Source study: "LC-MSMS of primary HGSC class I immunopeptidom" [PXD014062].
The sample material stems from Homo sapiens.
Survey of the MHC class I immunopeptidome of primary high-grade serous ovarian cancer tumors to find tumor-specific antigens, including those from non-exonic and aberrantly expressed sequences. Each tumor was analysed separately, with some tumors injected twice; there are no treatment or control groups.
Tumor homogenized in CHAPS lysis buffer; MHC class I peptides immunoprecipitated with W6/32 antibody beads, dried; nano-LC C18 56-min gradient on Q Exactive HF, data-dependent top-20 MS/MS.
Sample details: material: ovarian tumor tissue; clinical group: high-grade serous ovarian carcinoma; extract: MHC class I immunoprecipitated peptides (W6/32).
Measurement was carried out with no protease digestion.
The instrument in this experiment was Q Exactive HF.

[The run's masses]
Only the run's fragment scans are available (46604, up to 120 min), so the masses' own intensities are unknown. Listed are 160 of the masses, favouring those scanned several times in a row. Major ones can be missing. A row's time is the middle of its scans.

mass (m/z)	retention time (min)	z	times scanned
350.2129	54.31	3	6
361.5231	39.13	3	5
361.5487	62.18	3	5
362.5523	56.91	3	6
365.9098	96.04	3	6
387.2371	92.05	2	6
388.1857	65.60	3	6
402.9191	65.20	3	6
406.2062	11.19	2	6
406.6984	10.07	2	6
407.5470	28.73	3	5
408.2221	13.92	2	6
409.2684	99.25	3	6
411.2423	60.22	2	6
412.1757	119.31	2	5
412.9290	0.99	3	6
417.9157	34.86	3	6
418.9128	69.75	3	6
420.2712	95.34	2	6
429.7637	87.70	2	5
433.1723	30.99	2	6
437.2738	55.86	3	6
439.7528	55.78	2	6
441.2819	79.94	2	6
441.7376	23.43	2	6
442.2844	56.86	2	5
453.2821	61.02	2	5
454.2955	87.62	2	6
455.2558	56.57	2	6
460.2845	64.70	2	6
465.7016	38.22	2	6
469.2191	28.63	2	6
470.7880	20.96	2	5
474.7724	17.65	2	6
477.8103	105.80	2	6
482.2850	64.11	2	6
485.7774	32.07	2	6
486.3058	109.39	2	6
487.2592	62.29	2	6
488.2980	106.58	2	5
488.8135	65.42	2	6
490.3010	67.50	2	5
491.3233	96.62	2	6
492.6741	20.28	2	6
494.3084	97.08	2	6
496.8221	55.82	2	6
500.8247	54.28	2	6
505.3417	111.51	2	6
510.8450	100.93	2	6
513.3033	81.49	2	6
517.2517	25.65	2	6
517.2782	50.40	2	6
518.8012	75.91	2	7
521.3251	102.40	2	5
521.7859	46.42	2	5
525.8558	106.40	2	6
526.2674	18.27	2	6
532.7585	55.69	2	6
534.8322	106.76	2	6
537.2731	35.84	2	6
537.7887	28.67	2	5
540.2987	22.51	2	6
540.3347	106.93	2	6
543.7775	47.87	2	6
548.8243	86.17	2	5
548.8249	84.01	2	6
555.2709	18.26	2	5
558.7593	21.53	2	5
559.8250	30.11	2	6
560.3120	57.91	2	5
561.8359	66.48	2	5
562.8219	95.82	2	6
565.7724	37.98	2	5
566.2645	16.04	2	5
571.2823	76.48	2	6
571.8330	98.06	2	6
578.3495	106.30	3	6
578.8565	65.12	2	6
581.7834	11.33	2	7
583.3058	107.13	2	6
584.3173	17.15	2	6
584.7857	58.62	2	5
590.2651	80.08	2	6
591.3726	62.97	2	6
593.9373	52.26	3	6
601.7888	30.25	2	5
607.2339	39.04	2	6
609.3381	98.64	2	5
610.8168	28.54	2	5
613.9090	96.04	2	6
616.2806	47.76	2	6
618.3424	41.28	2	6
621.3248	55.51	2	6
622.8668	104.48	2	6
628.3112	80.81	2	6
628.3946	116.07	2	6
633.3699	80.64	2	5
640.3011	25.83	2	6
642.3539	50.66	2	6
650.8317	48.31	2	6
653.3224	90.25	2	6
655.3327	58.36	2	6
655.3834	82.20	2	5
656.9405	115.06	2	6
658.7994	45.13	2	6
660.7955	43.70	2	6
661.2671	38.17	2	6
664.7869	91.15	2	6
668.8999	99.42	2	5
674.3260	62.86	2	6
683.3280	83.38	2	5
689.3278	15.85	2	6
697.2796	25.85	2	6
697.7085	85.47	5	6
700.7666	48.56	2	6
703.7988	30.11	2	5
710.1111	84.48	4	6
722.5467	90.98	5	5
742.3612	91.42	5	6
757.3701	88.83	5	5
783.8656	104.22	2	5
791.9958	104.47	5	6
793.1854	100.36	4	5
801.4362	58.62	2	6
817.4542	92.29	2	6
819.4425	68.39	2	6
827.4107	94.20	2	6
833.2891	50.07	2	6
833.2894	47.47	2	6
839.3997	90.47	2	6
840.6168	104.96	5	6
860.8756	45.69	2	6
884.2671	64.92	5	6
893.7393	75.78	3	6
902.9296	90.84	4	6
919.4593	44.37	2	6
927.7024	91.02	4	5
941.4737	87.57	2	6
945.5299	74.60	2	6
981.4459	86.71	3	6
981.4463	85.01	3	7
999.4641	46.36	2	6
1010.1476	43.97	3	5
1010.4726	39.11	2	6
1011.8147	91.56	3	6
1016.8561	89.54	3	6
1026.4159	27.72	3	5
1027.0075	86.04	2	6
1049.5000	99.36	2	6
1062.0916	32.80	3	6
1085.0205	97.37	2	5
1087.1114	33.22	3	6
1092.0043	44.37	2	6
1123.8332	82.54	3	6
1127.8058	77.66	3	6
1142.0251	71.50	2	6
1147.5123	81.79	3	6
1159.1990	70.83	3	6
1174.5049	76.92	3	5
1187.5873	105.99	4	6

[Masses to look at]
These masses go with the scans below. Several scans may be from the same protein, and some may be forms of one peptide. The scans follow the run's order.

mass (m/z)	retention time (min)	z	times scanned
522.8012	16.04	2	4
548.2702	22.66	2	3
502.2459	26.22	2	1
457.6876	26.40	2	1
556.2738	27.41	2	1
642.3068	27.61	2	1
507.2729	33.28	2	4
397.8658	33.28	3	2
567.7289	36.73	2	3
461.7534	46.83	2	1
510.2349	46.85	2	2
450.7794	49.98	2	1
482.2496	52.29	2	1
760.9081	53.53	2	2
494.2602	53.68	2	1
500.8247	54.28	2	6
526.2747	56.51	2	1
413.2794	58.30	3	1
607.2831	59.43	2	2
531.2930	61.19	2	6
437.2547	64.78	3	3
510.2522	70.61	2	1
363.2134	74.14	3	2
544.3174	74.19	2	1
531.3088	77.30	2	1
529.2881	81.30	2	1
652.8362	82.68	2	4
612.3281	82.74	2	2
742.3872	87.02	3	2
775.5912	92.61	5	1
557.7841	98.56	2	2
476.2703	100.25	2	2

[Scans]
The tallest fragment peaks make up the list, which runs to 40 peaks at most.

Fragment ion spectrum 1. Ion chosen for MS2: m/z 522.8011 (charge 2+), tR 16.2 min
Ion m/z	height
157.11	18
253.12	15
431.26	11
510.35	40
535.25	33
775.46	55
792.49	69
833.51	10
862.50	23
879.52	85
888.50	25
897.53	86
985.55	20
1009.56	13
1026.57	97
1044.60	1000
Best match: RPKKPGQSF - very strong, 99%
Protein: U2 snRNP-associated SURP motif-containing protein (U2SURP, O15042)
Assignments: 253.12 = y(2); 431.26 = b(8)-H2O 2+; 510.35 = b(4); 535.25 = y(5); 775.46 = b(7)-NH3; 792.49 = b(7); 862.50 = b(8)-NH3; 879.52 = b(8); 888.50 = y(8); 1044.60 = precursor

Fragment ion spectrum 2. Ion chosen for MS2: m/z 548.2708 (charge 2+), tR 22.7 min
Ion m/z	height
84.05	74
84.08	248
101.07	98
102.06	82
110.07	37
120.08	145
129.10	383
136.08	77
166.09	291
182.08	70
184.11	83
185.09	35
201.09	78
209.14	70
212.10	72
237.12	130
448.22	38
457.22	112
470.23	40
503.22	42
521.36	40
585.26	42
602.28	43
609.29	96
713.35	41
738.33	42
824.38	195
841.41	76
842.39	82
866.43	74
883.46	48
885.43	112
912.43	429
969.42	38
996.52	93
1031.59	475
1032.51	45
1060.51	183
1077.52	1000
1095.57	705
Best match: QTKEDKEAF - very strong, 99%
Protein: Inositol 1,4,5-trisphosphate-gated calcium channel ITPR2 (ITPR2, Q14571)
Assignments: 84.05 = imm E-H2O; 84.08 = imm K-NH3; 101.07 = a(1); 102.06 = imm E; 120.08 = imm F; 166.09 = y(1); 212.10 = b(2)-H2O; 237.12 = y(2); 457.22 = b(8)-NH3 2+; 470.23 = b(4)-NH3; 585.26 = b(5)-NH3; 602.28 = b(5); 609.29 = y(5); 713.35 = b(6)-NH3; 738.33 = y(6); 841.41 = b(7)-H2O; 842.39 = b(7)-NH3; 866.43 = y(7)

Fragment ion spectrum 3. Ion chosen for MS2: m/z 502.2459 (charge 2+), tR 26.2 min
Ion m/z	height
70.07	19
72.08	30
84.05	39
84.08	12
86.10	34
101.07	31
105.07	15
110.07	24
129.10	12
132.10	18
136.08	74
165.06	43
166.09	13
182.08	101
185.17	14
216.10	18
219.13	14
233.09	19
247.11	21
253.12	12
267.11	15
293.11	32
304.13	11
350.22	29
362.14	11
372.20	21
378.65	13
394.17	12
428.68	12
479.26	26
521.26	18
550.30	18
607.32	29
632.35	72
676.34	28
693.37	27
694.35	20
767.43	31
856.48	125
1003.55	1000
Best match: LVHEAGSQY - very strong, 99%
Protein: Uncharacterized protein KIAA1671 (KIAA1671, Q9BY89)
Assignments: 72.08 = imm V; 84.05 = imm E-H2O; 86.10 = imm L/I; 101.07 = imm Q; 110.07 = imm H; 136.08 = imm Y; 182.08 = y(1); 185.17 = a(2); 216.10 = internal AGS; 293.11 = y(2)-NH3; 350.22 = b(3); 479.26 = b(4); 550.30 = b(5); 607.32 = b(6); 676.34 = b(7)-H2O; 694.35 = b(7)

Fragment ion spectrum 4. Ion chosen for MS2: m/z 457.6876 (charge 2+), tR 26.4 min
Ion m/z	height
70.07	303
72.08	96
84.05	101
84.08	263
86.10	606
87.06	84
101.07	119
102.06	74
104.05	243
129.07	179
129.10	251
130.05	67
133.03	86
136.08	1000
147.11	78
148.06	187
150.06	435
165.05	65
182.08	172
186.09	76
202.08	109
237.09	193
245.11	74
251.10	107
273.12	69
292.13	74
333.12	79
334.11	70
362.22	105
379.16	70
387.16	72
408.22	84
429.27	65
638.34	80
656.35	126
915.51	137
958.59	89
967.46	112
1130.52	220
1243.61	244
Best match: AGYSGQNSM - very strong, 98%
Protein: Heterogeneous nuclear ribonucleoprotein F (HNRNPF, P52597)
Assignments: 84.05 = imm Q-NH3; 87.06 = imm N; 101.07 = a(2); 104.05 = imm M; 129.07 = b(2); 136.08 = imm Y; 150.06 = y(1); 237.09 = y(2); 273.12 = internal SGQ; 292.13 = b(3); 333.12 = y(3)-H2O; 334.11 = y(3)-NH3; 379.16 = b(4); 387.16 = internal SGQN

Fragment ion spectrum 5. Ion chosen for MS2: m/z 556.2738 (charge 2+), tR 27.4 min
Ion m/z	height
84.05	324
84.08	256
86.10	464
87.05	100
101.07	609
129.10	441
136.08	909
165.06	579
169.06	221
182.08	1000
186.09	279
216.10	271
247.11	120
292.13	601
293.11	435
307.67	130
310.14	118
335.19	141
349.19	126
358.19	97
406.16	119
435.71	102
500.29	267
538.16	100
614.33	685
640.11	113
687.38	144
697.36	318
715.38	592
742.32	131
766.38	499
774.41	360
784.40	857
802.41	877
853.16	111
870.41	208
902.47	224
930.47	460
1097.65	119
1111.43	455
Best match: RITENTSQY - very strong, 99%
Protein: 60S ribosome subunit biogenesis protein NIP7 homolog (NIP7, Q9Y221)
Assignments: 84.05 = imm E-H2O; 86.10 = imm L/I; 101.07 = imm Q; 136.08 = imm Y; 182.08 = y(1); 216.10 = internal NT; 292.13 = y(2)-H2O; 293.11 = y(2)-NH3; 307.67 = b(5) 2+; 310.14 = y(2); 349.19 = b(6)-H2O 2+; 358.19 = b(6) 2+; 500.29 = b(4); 614.33 = b(5); 687.38 = a(6); 697.36 = b(6)-H2O; 715.38 = b(6); 774.41 = a(7); 784.40 = b(7)-H2O; 802.41 = b(7); 902.47 = a(8); 930.47 = b(8)

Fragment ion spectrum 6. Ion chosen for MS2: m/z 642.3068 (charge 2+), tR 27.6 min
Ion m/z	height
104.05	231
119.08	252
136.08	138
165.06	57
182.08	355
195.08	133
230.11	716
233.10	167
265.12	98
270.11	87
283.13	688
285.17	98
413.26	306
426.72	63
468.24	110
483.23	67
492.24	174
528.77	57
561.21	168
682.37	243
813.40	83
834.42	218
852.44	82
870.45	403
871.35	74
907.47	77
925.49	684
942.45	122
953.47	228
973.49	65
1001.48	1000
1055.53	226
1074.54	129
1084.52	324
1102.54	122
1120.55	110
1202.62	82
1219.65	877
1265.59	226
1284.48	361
Best match: RQKPGDSTMTY - very strong, 99%
Protein: Grainyhead-like protein 1 homolog (GRHL1, Q9NZI5)
Assignments: 104.05 = imm M; 136.08 = imm Y; 182.08 = y(1); 233.10 = internal TM; 265.12 = y(2)-H2O; 270.11 = internal PGD; 283.13 = y(2); 285.17 = b(2); 413.26 = b(3); 426.72 = b(8)-H2O 2+; 492.24 = b(9)-H2O 2+; 682.37 = b(6); 852.44 = b(8)-H2O; 870.45 = b(8); 871.35 = y(8); 973.49 = a(9); 1001.48 = b(9); 1074.54 = a(10); 1084.52 = b(10)-H2O; 1102.54 = b(10)

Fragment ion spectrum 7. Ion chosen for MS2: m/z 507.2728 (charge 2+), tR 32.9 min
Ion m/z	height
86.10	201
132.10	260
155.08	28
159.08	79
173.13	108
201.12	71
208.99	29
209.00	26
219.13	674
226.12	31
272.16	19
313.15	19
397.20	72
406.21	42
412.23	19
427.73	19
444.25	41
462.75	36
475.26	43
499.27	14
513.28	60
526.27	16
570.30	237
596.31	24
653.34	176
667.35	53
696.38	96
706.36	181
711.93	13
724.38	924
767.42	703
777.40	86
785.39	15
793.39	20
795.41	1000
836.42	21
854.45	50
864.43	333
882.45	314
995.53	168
Best match: APRSTGPGASL - very strong, 99%
Protein: Claudin-3 (CLDN3, O15551)
Assignments: 86.10 = imm L/I; 132.10 = y(1); 155.08 = internal GP; 159.08 = internal TG; 201.12 = y(2)-H2O; 219.13 = y(2); 226.12 = internal PGA; 272.16 = y(3)-H2O; 313.15 = internal TGPG; 412.23 = b(4); 444.25 = y(5); 462.75 = y(10)-H2O 2+; 513.28 = b(5); 570.30 = b(6); 596.31 = internal PRSTGP; 667.35 = b(7); 696.38 = a(8); 706.36 = b(8)-H2O; 724.38 = b(8); 767.42 = a(9); 777.40 = b(9)-H2O; 795.41 = b(9); 854.45 = a(10); 864.43 = b(10)-H2O; 882.45 = b(10)

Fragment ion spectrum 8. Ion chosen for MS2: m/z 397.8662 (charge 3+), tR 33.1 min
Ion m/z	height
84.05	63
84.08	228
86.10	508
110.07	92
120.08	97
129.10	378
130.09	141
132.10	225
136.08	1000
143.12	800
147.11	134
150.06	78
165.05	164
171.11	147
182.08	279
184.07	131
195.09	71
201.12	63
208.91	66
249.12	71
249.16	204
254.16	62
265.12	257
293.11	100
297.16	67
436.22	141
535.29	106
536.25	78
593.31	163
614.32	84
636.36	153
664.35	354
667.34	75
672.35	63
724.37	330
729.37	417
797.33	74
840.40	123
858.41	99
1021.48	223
Best match: AVYEGHVSCVK - very strong, 99%
Protein: Myotrophin (MTPN, P58546)
Assignments: 84.05 = imm E-H2O; 84.08 = imm K-NH3; 110.07 = imm H; 129.10 = y(1)-H2O; 130.09 = y(1)-NH3; 136.08 = imm Y; 143.12 = a(2); 147.11 = y(1); 171.11 = b(2); 195.09 = internal GH; 265.12 = internal YE-CO; 293.11 = internal YE; 436.22 = y(4); 535.29 = y(5); 672.35 = y(6); 729.37 = y(7); 840.40 = y(8)-H2O; 858.41 = y(8); 1021.48 = y(9)

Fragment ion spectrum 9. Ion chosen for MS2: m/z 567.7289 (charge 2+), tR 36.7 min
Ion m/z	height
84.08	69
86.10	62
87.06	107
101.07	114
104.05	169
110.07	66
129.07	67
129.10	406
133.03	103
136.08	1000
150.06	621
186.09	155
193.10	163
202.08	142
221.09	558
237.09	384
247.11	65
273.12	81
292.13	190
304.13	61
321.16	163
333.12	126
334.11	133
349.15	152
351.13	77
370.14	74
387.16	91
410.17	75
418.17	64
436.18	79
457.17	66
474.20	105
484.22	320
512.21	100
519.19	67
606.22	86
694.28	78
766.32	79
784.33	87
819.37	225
Relative to scan 4, this peptide measures about 220.08 Da heavier. The peaks in common include that scan's y(1) and y(2). Shifted by that mass: that scan's b(2) to 349.15 (b(4) here), b(3) to 512.21 (b(5) here).
Best match: YGAGYSGQNSM - very strong, 99%
Protein: Heterogeneous nuclear ribonucleoprotein F (HNRNPF, P52597)
Assignments: 87.06 = imm N; 101.07 = imm Q; 104.05 = imm M; 129.07 = internal GA; 136.08 = imm Y; 150.06 = y(1); 186.09 = internal GQ; 193.10 = a(2); 202.08 = internal NS; 221.09 = b(2); 237.09 = y(2); 273.12 = internal SGQ; 292.13 = b(3); 321.16 = a(4); 333.12 = y(3)-H2O; 334.11 = y(3)-NH3; 349.15 = b(4); 351.13 = y(3); 387.16 = internal SGQN; 436.18 = internal YSGQ; 484.22 = a(5); 512.21 = b(5); 519.19 = y(5)-NH3; 606.22 = y(6)-NH3; 766.32 = b(8)-H2O; 784.33 = b(8)

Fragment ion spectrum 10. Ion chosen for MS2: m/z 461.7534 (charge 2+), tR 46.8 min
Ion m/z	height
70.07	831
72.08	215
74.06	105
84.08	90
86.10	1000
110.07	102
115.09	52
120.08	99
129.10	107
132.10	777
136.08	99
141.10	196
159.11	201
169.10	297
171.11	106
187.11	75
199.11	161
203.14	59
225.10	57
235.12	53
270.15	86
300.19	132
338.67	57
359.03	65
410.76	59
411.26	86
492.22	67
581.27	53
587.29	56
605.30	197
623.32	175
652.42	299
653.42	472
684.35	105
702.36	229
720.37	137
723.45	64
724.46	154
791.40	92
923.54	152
Best match: LPHSSTPAL - moderate, 80%; alternatively IDGSHLPAL - very weak, 5%
Another sequence also explains some of the peaks.
Protein: Zinc finger CCHC domain-containing protein 2 (ZCCHC2, Q9C0B9), if the peptide is right
Assignments (first sequence): 70.07 = imm P; 74.06 = imm T; 86.10 = imm L/I; 110.07 = imm H; 132.10 = y(1); 141.10 = internal PA-CO; 169.10 = internal PA; 171.11 = internal TP-CO; 199.11 = internal TP; 203.14 = y(2); 225.10 = internal HS; 235.12 = internal PH; 270.15 = internal TPA; 300.19 = y(3); 605.30 = b(6)-H2O; 623.32 = b(6); 702.36 = b(7)-H2O; 720.37 = b(7); 791.40 = b(8)

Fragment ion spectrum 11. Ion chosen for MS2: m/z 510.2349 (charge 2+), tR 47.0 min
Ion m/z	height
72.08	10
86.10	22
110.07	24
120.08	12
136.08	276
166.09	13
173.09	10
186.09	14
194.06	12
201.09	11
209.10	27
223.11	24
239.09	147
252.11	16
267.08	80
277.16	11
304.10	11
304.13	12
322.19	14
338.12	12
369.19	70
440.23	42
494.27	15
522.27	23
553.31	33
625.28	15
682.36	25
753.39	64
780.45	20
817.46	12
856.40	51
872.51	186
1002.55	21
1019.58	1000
Best match: YCAEIAHNV - very strong, 99%
Protein: Large ribosomal subunit protein eL32 (RPL32, P62910)
Assignments: 72.08 = imm V; 86.10 = imm L/I; 110.07 = imm H; 136.08 = imm Y; 239.09 = a(2); 267.08 = b(2); 277.16 = y(5) 2+; 304.10 = internal CAE; 322.19 = internal IAH; 338.12 = b(3); 369.19 = y(3); 440.23 = y(4); 553.31 = y(5); 682.36 = y(6); 753.39 = y(7); 856.40 = y(8)

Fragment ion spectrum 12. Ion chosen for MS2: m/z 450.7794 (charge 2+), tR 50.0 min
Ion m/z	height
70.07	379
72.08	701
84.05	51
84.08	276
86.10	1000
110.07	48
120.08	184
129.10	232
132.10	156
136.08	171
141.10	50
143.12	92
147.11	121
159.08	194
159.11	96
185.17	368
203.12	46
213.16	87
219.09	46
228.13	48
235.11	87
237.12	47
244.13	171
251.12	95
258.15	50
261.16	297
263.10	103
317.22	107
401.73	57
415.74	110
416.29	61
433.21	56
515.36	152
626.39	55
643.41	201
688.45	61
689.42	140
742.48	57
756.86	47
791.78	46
Best match: SAVQVVGLK - very strong, 99%
Protein: Armadillo repeat-containing X-linked protein 2 (ARMCX2, Q7L311)
Assignments: 72.08 = imm V; 84.05 = imm Q-NH3; 84.08 = imm K-NH3; 86.10 = imm L/I; 129.10 = y(1)-H2O; 147.11 = y(1); 159.08 = b(2); 228.13 = internal VQ; 258.15 = b(3); 317.22 = y(3); 416.29 = y(4); 515.36 = y(5); 626.39 = y(6)-NH3; 643.41 = y(6); 742.48 = y(7)

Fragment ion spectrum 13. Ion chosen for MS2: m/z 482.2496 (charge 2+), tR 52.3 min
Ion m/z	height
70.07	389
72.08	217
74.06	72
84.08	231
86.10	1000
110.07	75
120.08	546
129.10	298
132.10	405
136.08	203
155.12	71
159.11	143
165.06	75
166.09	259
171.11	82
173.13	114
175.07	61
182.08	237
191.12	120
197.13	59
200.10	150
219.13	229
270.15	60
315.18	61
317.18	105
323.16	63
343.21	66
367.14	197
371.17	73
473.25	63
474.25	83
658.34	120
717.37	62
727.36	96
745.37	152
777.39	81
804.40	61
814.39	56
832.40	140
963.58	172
Best match: SVRMPSSSL - very strong, 99%
Protein: Zinc finger C3H1 domain-containing protein (ZFC3H1, O60293)
Assignments: 70.07 = imm P; 72.08 = imm V; 86.10 = imm L/I; 132.10 = y(1); 159.11 = a(2); 175.07 = internal SS; 219.13 = y(2); 343.21 = b(3); 473.25 = precursor-H2O 2+; 474.25 = b(4); 658.34 = b(6); 717.37 = a(7); 727.36 = b(7)-H2O; 745.37 = b(7); 777.39 = y(7); 804.40 = a(8); 814.39 = b(8)-H2O; 832.40 = b(8)

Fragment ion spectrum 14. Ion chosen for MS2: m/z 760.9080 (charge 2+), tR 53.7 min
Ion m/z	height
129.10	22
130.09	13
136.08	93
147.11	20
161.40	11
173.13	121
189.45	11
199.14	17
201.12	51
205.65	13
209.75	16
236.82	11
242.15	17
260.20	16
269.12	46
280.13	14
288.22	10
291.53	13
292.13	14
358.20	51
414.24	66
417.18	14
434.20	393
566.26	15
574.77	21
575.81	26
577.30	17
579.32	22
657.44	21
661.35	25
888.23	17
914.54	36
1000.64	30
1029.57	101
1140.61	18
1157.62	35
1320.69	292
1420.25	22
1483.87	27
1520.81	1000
Best match: SIYQDQEQRILK - very strong, 99%
Protein: Double-stranded RNA-specific adenosine deaminase (ADAR, P55265)
Assignments: 129.10 = y(1)-H2O; 130.09 = y(1)-NH3; 136.08 = imm Y; 147.11 = y(1); 173.13 = a(2); 201.12 = b(2); 260.20 = y(2); 566.26 = b(9)-NH3 2+; 574.77 = b(9) 2+; 579.32 = y(9) 2+; 657.44 = y(5); 914.54 = y(7); 1029.57 = y(8); 1140.61 = y(9)-NH3; 1157.62 = y(9); 1320.69 = y(10); 1520.81 = precursor

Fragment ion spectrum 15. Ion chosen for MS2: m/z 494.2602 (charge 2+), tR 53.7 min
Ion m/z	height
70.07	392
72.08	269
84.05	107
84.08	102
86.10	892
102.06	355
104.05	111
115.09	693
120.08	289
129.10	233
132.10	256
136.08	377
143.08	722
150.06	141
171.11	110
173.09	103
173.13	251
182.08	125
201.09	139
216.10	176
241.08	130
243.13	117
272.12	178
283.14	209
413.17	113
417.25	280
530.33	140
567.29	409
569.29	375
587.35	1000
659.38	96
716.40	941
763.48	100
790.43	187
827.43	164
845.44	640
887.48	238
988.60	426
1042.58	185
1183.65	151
Best match: AAEEGLREL - very strong, 99%
Protein: Death-associated protein kinase 3 (DAPK3, O43293)
Assignments: 84.05 = imm E-H2O; 86.10 = imm L/I; 102.06 = imm E; 115.09 = a(2); 132.10 = y(1); 143.08 = b(2); 171.11 = internal GL; 173.09 = internal AE-CO; 201.09 = internal AE; 243.13 = y(2)-H2O; 272.12 = b(3); 417.25 = y(3); 530.33 = y(4); 587.35 = y(5); 716.40 = y(6); 827.43 = y(7)-H2O; 845.44 = y(7)

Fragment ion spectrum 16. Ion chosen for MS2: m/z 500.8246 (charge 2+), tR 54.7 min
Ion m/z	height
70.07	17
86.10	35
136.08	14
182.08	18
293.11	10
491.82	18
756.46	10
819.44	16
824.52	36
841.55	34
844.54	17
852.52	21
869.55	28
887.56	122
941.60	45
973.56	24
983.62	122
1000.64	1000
Best match: RPRKAFLL - strong, 90%
Protein: Protein disulfide-isomerase A4 (PDIA4, P13667)
Assignments: 70.07 = imm P; 86.10 = imm L/I; 491.82 = precursor-H2O 2+; 756.46 = b(6); 841.55 = a(7); 844.54 = y(7); 852.52 = b(7)-NH3; 869.55 = b(7); 1000.64 = precursor

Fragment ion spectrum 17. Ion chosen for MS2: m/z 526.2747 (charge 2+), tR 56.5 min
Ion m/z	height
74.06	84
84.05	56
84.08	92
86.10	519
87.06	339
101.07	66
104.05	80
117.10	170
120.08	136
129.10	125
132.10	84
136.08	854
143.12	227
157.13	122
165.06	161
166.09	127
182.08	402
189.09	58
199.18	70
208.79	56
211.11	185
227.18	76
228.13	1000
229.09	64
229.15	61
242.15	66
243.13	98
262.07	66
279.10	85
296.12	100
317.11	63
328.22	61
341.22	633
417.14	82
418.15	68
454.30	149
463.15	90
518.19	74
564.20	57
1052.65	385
Best match: VQIITSNNY - very strong, 99%
Protein: G2/M phase-specific E3 ubiquitin-protein ligase (G2E3, Q7L622)
Assignments: 74.06 = imm T; 84.05 = imm Q-NH3; 86.10 = imm L/I; 87.06 = imm N; 101.07 = imm Q; 136.08 = imm Y; 182.08 = y(1); 189.09 = internal TS; 199.18 = internal II-CO; 211.11 = b(2)-NH3; 227.18 = internal II; 228.13 = b(2); 229.09 = internal NN; 242.15 = internal QI; 279.10 = y(2)-NH3; 296.12 = y(2); 328.22 = internal IIT; 341.22 = b(3); 454.30 = b(4)

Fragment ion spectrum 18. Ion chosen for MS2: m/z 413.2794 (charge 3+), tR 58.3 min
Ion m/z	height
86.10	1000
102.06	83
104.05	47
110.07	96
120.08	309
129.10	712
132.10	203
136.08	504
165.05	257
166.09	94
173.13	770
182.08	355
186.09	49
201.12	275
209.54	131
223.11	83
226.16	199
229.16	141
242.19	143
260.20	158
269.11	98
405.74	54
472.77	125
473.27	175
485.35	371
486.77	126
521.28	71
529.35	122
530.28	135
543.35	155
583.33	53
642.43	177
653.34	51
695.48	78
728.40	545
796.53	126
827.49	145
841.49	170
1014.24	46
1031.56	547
Best match: SILKTPLPKKI - very strong, 99%
Protein: U2 snRNP-associated SURP motif-containing protein (U2SURP, O15042)
Assignments: 86.10 = imm L/I; 132.10 = y(1); 173.13 = a(2); 201.12 = b(2); 242.19 = y(2)-H2O; 260.20 = y(2); 485.35 = y(4); 543.35 = b(5); 695.48 = y(6); 796.53 = y(7)

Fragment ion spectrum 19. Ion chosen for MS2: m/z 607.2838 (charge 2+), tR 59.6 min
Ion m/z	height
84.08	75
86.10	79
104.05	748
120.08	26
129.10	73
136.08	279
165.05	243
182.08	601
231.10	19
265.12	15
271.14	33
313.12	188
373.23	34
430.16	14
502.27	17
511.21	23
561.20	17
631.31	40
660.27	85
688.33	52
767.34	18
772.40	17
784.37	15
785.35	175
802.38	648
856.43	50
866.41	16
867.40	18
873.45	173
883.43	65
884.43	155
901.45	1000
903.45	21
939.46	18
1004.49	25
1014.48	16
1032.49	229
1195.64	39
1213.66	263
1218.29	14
Best match: KLMEEGNVMY - very strong, 99%
Protein: Protein TANC1 (TANC1, Q9C0D5)
Assignments: 84.08 = imm K-NH3; 86.10 = imm L/I; 104.05 = imm M; 136.08 = imm Y; 182.08 = y(1); 271.14 = internal GNV; 313.12 = y(2); 373.23 = b(3); 430.16 = internal EEGN; 502.27 = b(4); 631.31 = b(5); 688.33 = b(6); 784.37 = b(7)-H2O; 785.35 = b(7)-NH3; 802.38 = b(7); 873.45 = a(8); 883.43 = b(8)-H2O; 884.43 = b(8)-NH3; 901.45 = b(8); 1004.49 = a(9); 1014.48 = b(9)-H2O; 1032.49 = b(9)

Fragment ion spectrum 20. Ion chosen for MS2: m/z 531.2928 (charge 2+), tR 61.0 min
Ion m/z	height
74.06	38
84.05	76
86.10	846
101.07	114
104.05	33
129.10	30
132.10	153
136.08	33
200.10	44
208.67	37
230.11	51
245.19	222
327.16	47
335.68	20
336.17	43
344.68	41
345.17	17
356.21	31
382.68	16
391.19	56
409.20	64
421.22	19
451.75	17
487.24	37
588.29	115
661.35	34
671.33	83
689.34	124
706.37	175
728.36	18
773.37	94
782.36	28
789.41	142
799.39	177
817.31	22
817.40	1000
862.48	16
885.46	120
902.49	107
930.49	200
Best match: AQRMTTQLL - very strong, 99%
Protein: Folate receptor alpha (FOLR1, P15328)
Assignments: 74.06 = imm T; 84.05 = imm Q-NH3; 86.10 = imm L/I; 101.07 = imm Q; 104.05 = imm M; 132.10 = y(1); 200.10 = b(2); 230.11 = internal TQ; 245.19 = y(2); 336.17 = b(6)-H2O 2+; 345.17 = b(6) 2+; 356.21 = b(3); 409.20 = b(7) 2+; 487.24 = b(4); 588.29 = b(5); 661.35 = a(6); 671.33 = b(6)-H2O; 689.34 = b(6); 789.41 = a(7); 799.39 = b(7)-H2O; 817.40 = b(7); 862.48 = y(7); 902.49 = a(8); 930.49 = b(8)

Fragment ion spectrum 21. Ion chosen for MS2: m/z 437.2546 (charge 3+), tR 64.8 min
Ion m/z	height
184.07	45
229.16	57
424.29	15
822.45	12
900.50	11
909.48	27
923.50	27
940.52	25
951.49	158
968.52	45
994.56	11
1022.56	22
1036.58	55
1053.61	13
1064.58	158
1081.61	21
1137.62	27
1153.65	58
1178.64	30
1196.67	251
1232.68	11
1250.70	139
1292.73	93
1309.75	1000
Best match: RPRSWRELPL - very strong, 99%
Protein: Threonine--tRNA ligase 1, cytoplasmic (TARS1, P26639) (or a close relative)
Assignments: 229.16 = y(2); 822.45 = b(6)-NH3; 900.50 = y(7); 940.52 = a(7); 951.49 = b(7)-NH3; 968.52 = b(7); 1053.61 = a(8); 1064.58 = b(8)-NH3; 1081.61 = b(8); 1153.65 = y(9); 1309.75 = precursor

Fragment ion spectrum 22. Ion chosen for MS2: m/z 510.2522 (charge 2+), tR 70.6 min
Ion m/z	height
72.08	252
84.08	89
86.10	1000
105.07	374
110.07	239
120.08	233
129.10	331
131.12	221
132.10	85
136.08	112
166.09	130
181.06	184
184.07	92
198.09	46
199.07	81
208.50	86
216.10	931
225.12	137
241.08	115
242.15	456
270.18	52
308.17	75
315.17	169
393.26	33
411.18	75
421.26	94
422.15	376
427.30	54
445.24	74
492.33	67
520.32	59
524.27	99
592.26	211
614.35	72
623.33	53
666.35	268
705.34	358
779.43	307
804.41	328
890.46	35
Best match: SQVLGLHCY - very strong, 99%
Protein: E3 ubiquitin/ISG15 ligase TRIM25 (TRIM25, Q14258)
Assignments: 72.08 = imm V; 86.10 = imm L/I; 110.07 = imm H; 136.08 = imm Y; 198.09 = b(2)-H2O; 199.07 = b(2)-NH3; 216.10 = b(2); 241.08 = internal HC; 270.18 = internal VLG; 308.17 = internal GLH; 315.17 = b(3); 411.18 = internal GLHC; 421.26 = internal LGLH; 422.15 = y(3); 592.26 = y(5); 705.34 = y(6); 804.41 = y(7)

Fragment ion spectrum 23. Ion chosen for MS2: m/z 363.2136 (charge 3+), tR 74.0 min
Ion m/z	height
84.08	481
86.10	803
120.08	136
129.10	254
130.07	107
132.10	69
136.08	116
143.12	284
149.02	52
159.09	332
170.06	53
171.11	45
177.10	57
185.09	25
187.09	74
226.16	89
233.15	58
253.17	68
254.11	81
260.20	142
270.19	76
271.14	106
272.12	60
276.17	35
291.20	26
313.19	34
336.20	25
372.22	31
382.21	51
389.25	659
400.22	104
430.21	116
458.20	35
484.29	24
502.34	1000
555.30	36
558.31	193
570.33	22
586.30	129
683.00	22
Best match: KPSSWLRTL - very strong, 99%
Protein: Ski oncogene (SKI, P12755)
Assignments: 84.08 = imm K-NH3; 86.10 = imm L/I; 132.10 = y(1); 159.09 = imm W; 185.09 = internal PS; 226.16 = b(2); 233.15 = y(2); 254.11 = internal PSS-H2O; 270.19 = internal LR; 272.12 = internal PSS; 313.19 = b(3); 336.20 = y(5)-NH3 2+; 372.22 = y(3)-NH3; 382.21 = b(4)-H2O; 389.25 = y(3); 400.22 = b(4); 458.20 = internal PSSW; 502.34 = y(4); 558.31 = a(5); 586.30 = b(5)

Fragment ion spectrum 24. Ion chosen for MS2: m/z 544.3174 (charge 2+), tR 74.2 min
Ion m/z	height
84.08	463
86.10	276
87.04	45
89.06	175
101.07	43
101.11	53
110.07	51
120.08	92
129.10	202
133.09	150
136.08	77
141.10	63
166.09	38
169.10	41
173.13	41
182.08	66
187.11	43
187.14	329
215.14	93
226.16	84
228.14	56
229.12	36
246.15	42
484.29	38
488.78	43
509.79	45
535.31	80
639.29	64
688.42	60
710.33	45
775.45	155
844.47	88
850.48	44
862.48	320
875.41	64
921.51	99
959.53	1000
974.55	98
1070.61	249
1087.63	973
Best match: KPSSWLRTL - very strong, 99%
Protein: Ski oncogene (SKI, P12755)
Assignments: 84.08 = imm K-NH3; 86.10 = imm L/I; 101.11 = a(1); 215.14 = y(2)-H2O; 226.16 = b(2); 535.31 = precursor-H2O 2+; 688.42 = y(5); 775.45 = y(6); 844.47 = y(7)-H2O; 862.48 = y(7); 959.53 = y(8); 1087.63 = precursor

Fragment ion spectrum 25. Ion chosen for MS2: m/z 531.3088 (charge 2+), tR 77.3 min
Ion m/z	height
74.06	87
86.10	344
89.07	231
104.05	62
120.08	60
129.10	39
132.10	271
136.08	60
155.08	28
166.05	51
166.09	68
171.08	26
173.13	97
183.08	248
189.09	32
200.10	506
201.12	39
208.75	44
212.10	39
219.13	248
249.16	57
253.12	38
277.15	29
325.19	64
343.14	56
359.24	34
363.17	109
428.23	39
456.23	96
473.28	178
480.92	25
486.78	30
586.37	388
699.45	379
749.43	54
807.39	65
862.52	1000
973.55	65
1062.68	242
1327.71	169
Best match: AQYLINARL - very strong, 99%
Protein: Poly(rC)-binding protein 1 (PCBP1, Q15365) (or a close relative)
Assignments: 86.10 = imm L/I; 132.10 = y(1); 136.08 = imm Y; 183.08 = b(2)-NH3; 200.10 = b(2); 249.16 = internal YL-CO; 277.15 = internal YL; 359.24 = y(3); 363.17 = b(3); 473.28 = y(4); 586.37 = y(5); 699.45 = y(6); 862.52 = y(7); 973.55 = y(8)-NH3

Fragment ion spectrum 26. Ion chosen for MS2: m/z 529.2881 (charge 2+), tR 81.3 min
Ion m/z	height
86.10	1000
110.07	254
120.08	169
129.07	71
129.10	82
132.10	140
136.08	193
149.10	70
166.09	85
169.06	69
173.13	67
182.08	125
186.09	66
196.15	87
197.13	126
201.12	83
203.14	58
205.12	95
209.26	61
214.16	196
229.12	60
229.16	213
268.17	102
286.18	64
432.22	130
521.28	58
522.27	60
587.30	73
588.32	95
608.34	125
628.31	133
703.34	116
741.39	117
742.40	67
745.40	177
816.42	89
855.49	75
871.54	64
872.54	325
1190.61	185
Best match: QILDGVHYL - strong, 95%
Protein: Death-associated protein kinase 3 (DAPK3, O43293)
Assignments: 86.10 = imm L/I; 110.07 = imm H; 132.10 = y(1); 136.08 = imm Y; 201.12 = internal LD-CO; 214.16 = a(2); 229.12 = internal LD; 432.22 = y(3); 588.32 = y(5); 608.34 = b(6)-H2O; 703.34 = y(6); 745.40 = b(7)-H2O; 816.42 = y(7)

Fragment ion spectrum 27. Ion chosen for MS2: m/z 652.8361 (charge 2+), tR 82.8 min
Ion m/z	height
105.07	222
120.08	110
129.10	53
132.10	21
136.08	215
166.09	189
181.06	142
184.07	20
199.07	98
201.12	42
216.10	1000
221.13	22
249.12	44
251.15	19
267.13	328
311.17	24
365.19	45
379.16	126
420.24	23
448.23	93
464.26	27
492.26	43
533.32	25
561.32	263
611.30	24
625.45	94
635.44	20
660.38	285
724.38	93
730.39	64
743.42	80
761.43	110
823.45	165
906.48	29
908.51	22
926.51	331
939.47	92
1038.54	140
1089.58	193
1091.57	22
Best match: SQYPVNHLVTF - very strong, 99%
Protein: Epidermal growth factor receptor kinase substrate 8-like protein 1 (EPS8L1, Q8TE68)
Assignments: 120.08 = imm F; 136.08 = imm Y; 166.09 = y(1); 199.07 = b(2)-NH3; 201.12 = internal VT; 216.10 = b(2); 249.12 = y(2)-H2O; 251.15 = internal HL; 267.13 = y(2); 311.17 = internal PVN; 365.19 = internal NHL; 379.16 = b(3); 448.23 = internal PVNH; 464.26 = internal VNHL; 561.32 = internal PVNHL; 660.38 = internal PVNHLV; 730.39 = y(6); 908.51 = y(8)-H2O; 926.51 = y(8); 939.47 = b(8); 1038.54 = b(9); 1089.58 = y(9)

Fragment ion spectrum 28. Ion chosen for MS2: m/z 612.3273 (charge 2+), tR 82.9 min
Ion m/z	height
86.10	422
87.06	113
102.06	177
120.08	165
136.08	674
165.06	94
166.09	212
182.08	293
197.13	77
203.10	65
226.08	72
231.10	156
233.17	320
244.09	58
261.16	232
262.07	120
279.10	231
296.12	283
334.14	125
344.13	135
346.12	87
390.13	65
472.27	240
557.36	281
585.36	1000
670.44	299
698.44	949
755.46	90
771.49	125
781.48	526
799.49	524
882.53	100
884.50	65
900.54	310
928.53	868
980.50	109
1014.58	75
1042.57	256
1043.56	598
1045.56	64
Best match: RMIAILTENY - very strong, 99%
Protein: Threonine--tRNA ligase 1, cytoplasmic (TARS1, P26639)
Assignments: 86.10 = imm L/I; 87.06 = imm N; 102.06 = imm E; 136.08 = imm Y; 182.08 = y(1); 203.10 = internal TE-CO; 226.08 = internal EN-H2O; 231.10 = internal TE; 244.09 = internal EN; 279.10 = y(2)-NH3; 296.12 = y(2); 472.27 = b(4); 557.36 = a(5); 585.36 = b(5); 670.44 = a(6); 698.44 = b(6); 771.49 = a(7); 781.48 = b(7)-H2O; 799.49 = b(7); 900.54 = a(8); 928.53 = b(8); 1014.58 = a(9); 1042.57 = b(9)

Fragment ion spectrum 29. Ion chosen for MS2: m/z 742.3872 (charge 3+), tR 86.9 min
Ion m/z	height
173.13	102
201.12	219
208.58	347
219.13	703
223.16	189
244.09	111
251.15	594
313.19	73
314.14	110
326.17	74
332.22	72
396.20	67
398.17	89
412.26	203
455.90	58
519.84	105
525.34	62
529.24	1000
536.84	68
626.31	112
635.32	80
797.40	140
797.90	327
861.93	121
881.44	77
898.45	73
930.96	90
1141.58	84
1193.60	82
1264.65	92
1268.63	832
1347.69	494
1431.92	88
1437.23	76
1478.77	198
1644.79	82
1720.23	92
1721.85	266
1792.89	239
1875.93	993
Best match: HLYDPKLGTDQPLDQATISL - strong, 90%
Protein: Calponin-1 (CNN1, P51911)
Assignments: 201.12 = y(2)-H2O; 219.13 = y(2); 223.16 = a(2); 244.09 = internal DQ; 251.15 = b(2); 326.17 = internal PLD; 332.22 = y(3); 396.20 = b(3)-H2O; 529.24 = b(4); 626.31 = b(11)-NH3 2+; 797.40 = b(14) 2+; 1268.63 = b(11); 1478.77 = b(13); 1721.85 = b(15); 1792.89 = b(16); 1875.93 = b(17)-H2O

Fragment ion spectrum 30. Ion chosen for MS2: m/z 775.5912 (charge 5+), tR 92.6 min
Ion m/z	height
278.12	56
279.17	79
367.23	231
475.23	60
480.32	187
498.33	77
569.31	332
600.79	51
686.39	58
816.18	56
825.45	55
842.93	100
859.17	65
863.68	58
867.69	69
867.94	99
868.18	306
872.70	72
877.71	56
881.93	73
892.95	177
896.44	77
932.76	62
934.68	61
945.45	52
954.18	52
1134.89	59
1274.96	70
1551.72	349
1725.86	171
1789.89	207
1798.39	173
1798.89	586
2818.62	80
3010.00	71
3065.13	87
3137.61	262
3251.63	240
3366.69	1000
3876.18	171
Best match: not identified

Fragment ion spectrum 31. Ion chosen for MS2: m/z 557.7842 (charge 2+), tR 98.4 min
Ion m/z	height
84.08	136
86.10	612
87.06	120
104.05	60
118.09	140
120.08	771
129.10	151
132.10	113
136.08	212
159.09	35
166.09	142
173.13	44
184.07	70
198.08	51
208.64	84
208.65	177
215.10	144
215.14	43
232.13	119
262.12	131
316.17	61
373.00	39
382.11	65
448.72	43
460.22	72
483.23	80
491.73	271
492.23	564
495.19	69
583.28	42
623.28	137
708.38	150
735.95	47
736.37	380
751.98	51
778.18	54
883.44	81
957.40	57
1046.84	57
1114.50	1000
Best match: KICDYLFNV - very strong, 99%
Protein: Double-stranded RNA-specific adenosine deaminase (ADAR, P55265)
Assignments: 84.08 = imm K-NH3; 86.10 = imm L/I; 87.06 = imm N; 118.09 = y(1); 120.08 = imm F; 136.08 = imm Y; 215.10 = y(2)-NH3; 232.13 = y(2); 382.11 = internal CDY; 460.22 = b(4); 495.19 = internal ICDY; 623.28 = b(5); 708.38 = a(6); 736.37 = b(6); 883.44 = b(7)

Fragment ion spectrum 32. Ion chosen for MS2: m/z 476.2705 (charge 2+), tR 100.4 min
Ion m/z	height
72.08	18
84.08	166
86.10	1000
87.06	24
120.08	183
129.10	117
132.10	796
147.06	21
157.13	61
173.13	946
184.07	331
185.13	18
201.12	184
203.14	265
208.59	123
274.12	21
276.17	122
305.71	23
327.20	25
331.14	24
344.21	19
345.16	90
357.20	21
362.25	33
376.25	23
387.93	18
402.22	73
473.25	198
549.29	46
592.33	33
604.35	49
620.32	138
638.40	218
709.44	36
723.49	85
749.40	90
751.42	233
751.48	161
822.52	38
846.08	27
Best match: SLFKGICAL - moderate, 70%; alternatively none of these - very weak, 30%
Protein: Plexin-B2 (PLXNB2, O15031), if the peptide is right
Assignments: 84.08 = imm K-NH3; 86.10 = imm L/I; 120.08 = imm F; 132.10 = y(1); 173.13 = a(2); 185.13 = y(2)-H2O; 201.12 = b(2); 203.14 = y(2); 274.12 = internal GIC; 276.17 = internal FK; 345.16 = internal GICA; 402.22 = internal KGIC; 604.35 = y(6); 749.40 = b(7); 751.42 = y(7)

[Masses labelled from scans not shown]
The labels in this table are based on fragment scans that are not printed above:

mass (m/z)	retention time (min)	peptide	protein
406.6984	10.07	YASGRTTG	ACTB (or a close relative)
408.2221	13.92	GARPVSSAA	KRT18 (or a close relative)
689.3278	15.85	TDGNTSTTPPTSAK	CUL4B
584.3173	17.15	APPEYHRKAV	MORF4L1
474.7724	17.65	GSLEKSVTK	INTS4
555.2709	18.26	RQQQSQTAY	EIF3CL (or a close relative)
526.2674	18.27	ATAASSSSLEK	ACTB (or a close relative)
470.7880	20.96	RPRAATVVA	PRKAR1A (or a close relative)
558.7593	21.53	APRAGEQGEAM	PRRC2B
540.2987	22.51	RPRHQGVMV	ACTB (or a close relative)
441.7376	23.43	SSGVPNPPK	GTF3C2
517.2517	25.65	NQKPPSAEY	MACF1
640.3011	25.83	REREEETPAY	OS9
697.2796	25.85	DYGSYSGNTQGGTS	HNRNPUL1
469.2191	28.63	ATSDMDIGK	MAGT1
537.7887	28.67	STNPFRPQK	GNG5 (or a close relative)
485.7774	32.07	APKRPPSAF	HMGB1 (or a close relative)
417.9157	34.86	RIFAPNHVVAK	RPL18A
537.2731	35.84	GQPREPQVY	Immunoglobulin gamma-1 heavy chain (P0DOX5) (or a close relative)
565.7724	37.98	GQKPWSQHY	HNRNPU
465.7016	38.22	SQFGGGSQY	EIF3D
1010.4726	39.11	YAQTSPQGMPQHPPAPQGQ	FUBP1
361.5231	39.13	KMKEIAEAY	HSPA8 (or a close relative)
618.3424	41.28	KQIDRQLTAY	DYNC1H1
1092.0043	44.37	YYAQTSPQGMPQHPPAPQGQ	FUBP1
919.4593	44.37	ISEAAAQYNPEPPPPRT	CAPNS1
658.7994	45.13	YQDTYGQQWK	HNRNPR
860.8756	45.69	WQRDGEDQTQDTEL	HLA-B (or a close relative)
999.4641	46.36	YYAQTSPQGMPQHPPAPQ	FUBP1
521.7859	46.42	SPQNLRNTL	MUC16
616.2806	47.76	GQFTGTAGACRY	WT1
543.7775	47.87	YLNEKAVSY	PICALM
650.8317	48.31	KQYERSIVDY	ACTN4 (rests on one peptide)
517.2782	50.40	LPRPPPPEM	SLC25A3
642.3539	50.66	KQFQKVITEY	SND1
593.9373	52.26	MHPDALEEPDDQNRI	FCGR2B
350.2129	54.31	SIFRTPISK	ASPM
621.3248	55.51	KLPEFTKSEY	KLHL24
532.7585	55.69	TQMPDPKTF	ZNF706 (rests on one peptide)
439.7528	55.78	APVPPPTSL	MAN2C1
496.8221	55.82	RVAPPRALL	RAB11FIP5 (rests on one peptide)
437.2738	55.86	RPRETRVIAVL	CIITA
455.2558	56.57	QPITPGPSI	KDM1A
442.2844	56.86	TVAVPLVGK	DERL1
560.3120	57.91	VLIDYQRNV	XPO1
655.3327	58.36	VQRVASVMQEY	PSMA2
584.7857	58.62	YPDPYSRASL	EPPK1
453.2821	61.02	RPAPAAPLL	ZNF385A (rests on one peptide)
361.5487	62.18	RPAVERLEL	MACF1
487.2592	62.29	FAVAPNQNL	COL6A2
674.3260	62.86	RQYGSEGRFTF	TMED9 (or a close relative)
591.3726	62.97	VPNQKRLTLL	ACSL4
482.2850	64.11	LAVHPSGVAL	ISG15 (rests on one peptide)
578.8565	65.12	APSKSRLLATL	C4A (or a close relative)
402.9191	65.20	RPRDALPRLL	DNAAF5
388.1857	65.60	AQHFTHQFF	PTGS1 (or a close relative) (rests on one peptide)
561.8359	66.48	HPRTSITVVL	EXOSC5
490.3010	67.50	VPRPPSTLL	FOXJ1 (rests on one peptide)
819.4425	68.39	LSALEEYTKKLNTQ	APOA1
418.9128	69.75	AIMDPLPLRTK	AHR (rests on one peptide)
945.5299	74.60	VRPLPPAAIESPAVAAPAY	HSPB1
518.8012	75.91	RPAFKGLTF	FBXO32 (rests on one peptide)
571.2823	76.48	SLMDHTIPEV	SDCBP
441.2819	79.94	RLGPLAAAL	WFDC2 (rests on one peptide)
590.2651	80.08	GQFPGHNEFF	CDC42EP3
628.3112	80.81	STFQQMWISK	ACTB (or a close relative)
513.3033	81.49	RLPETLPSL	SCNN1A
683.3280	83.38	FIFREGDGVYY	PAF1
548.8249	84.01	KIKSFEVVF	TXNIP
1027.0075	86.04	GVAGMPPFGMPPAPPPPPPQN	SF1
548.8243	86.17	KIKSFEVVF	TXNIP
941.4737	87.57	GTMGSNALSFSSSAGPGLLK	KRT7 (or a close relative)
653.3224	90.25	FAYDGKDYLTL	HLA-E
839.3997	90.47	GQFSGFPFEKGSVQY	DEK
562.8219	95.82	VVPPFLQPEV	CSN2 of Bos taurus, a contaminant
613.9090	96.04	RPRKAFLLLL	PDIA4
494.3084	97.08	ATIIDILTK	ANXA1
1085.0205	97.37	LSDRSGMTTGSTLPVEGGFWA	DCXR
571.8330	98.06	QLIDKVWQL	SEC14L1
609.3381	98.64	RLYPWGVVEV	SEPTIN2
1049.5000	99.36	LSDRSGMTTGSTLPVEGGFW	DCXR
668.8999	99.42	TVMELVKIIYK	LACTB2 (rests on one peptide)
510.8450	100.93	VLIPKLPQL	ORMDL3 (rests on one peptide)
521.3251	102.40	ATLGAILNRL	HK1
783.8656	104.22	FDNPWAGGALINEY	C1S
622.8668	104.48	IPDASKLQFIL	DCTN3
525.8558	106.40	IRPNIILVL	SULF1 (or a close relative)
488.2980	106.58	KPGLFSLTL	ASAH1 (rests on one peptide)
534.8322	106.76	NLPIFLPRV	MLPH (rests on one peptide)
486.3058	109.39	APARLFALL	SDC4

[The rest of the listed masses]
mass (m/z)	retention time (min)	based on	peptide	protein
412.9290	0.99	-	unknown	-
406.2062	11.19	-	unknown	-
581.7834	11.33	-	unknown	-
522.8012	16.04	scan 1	RPKKPGQSF	U2SURP
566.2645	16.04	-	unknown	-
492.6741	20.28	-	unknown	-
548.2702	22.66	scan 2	QTKEDKEAF	ITPR2
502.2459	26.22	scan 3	LVHEAGSQY	KIAA1671
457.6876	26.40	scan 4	AGYSGQNSM	HNRNPF
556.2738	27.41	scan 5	RITENTSQY	NIP7
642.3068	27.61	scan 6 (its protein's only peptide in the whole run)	RQKPGDSTMTY	GRHL1 (rests on one peptide)
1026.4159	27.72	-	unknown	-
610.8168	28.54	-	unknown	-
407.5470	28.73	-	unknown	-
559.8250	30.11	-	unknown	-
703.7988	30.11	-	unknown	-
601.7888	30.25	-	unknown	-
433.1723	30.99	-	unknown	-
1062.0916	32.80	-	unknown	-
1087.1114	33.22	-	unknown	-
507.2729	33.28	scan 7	APRSTGPGASL	CLDN3
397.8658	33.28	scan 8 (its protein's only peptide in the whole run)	AVYEGHVSCVK	MTPN (rests on one peptide)
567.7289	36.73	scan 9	YGAGYSGQNSM	HNRNPF
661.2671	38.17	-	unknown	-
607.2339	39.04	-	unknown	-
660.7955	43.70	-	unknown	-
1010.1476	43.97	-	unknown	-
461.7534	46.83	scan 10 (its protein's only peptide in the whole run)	LPHSSTPAL (uncertain)	ZCCHC2, if the peptide is right (rests on one peptide)
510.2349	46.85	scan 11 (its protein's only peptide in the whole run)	YCAEIAHNV	RPL32 (rests on one peptide)
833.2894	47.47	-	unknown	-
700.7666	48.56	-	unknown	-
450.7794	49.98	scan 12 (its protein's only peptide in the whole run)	SAVQVVGLK	ARMCX2 (rests on one peptide)
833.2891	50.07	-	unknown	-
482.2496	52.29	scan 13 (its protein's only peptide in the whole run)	SVRMPSSSL	ZFC3H1 (rests on one peptide)
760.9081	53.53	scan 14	SIYQDQEQRILK	ADAR
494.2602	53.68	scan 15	AAEEGLREL	DAPK3
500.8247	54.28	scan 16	RPRKAFLL	PDIA4
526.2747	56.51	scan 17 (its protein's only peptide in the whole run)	VQIITSNNY	G2E3 (rests on one peptide)
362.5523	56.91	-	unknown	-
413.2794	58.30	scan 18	SILKTPLPKKI	U2SURP
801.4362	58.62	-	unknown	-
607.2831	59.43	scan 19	KLMEEGNVMY	TANC1
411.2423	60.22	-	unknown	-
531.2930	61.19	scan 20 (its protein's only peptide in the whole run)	AQRMTTQLL	FOLR1 (rests on one peptide)
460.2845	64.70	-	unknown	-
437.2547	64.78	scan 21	RPRSWRELPL	TARS1 (or a close relative)
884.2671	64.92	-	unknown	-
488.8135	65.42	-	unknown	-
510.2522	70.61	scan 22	SQVLGLHCY	TRIM25
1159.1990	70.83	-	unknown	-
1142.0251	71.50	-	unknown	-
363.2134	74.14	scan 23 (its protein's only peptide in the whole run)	KPSSWLRTL	SKI (rests on one peptide)
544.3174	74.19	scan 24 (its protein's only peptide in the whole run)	KPSSWLRTL	SKI (rests on one peptide)
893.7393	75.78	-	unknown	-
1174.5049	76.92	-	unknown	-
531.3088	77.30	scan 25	AQYLINARL	PCBP1 (or a close relative)
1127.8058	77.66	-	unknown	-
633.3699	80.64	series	probably a PEG-type polymer or detergent, one of a series with steps of C2H4O	-
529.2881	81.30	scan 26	QILDGVHYL	DAPK3
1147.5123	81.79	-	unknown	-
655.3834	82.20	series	probably a PEG-type polymer or detergent, one of a series with steps of C2H4O	-
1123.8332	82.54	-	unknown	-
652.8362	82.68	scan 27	SQYPVNHLVTF	EPS8L1
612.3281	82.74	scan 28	RMIAILTENY	TARS1
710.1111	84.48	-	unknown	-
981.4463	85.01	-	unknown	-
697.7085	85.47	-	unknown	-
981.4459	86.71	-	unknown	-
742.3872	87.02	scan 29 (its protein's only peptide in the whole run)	HLYDPKLGTDQPLDQATISL	CNN1 (rests on one peptide)
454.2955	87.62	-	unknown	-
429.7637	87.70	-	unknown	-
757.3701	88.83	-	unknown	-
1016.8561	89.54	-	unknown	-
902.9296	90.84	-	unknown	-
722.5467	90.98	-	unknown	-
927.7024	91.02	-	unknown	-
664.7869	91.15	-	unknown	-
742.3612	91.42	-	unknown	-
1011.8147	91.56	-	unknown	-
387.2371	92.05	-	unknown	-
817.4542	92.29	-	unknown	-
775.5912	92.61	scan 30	unknown	-
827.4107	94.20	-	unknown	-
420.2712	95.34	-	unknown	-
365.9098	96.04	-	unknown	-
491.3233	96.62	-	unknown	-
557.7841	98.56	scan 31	KICDYLFNV	ADAR
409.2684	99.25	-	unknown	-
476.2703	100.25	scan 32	SLFKGICAL (uncertain)	PLXNB2, if the peptide is right
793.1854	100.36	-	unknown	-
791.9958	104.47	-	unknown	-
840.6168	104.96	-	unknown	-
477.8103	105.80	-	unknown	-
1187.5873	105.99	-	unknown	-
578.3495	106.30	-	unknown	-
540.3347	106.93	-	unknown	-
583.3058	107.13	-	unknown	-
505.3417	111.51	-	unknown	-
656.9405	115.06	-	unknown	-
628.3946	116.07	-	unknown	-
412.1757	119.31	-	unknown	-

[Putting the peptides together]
- Scans 1 and 18: 2 peptides of U2 snRNP-associated SURP motif-containing protein (U2SURP, O15042). These scans cover residues 582-592 and 863-871 of its 1029 residues.
- Scans 4 and 9: 2 peptides of Heterogeneous nuclear ribonucleoprotein F (HNRNPF, P52597). These scans cover residues 401-411 of its 415 residues.
- Scans 14 and 31: 2 peptides of Double-stranded RNA-specific adenosine deaminase (ADAR, P55265). These scans cover residues 134-145 and 302-310 of its 1226 residues.
- Scans 15 and 26: 2 peptides of Death-associated protein kinase 3 (DAPK3, O43293). These scans cover residues 122-130 and 334-342 of its 454 residues.
- Scans 21 and 28: 2 peptides of Threonine--tRNA ligase 1, cytoplasmic (TARS1, P26639). These scans cover residues 423-432 and 599-608 of its 723 residues. 1 of the peptides could also come from a close relative.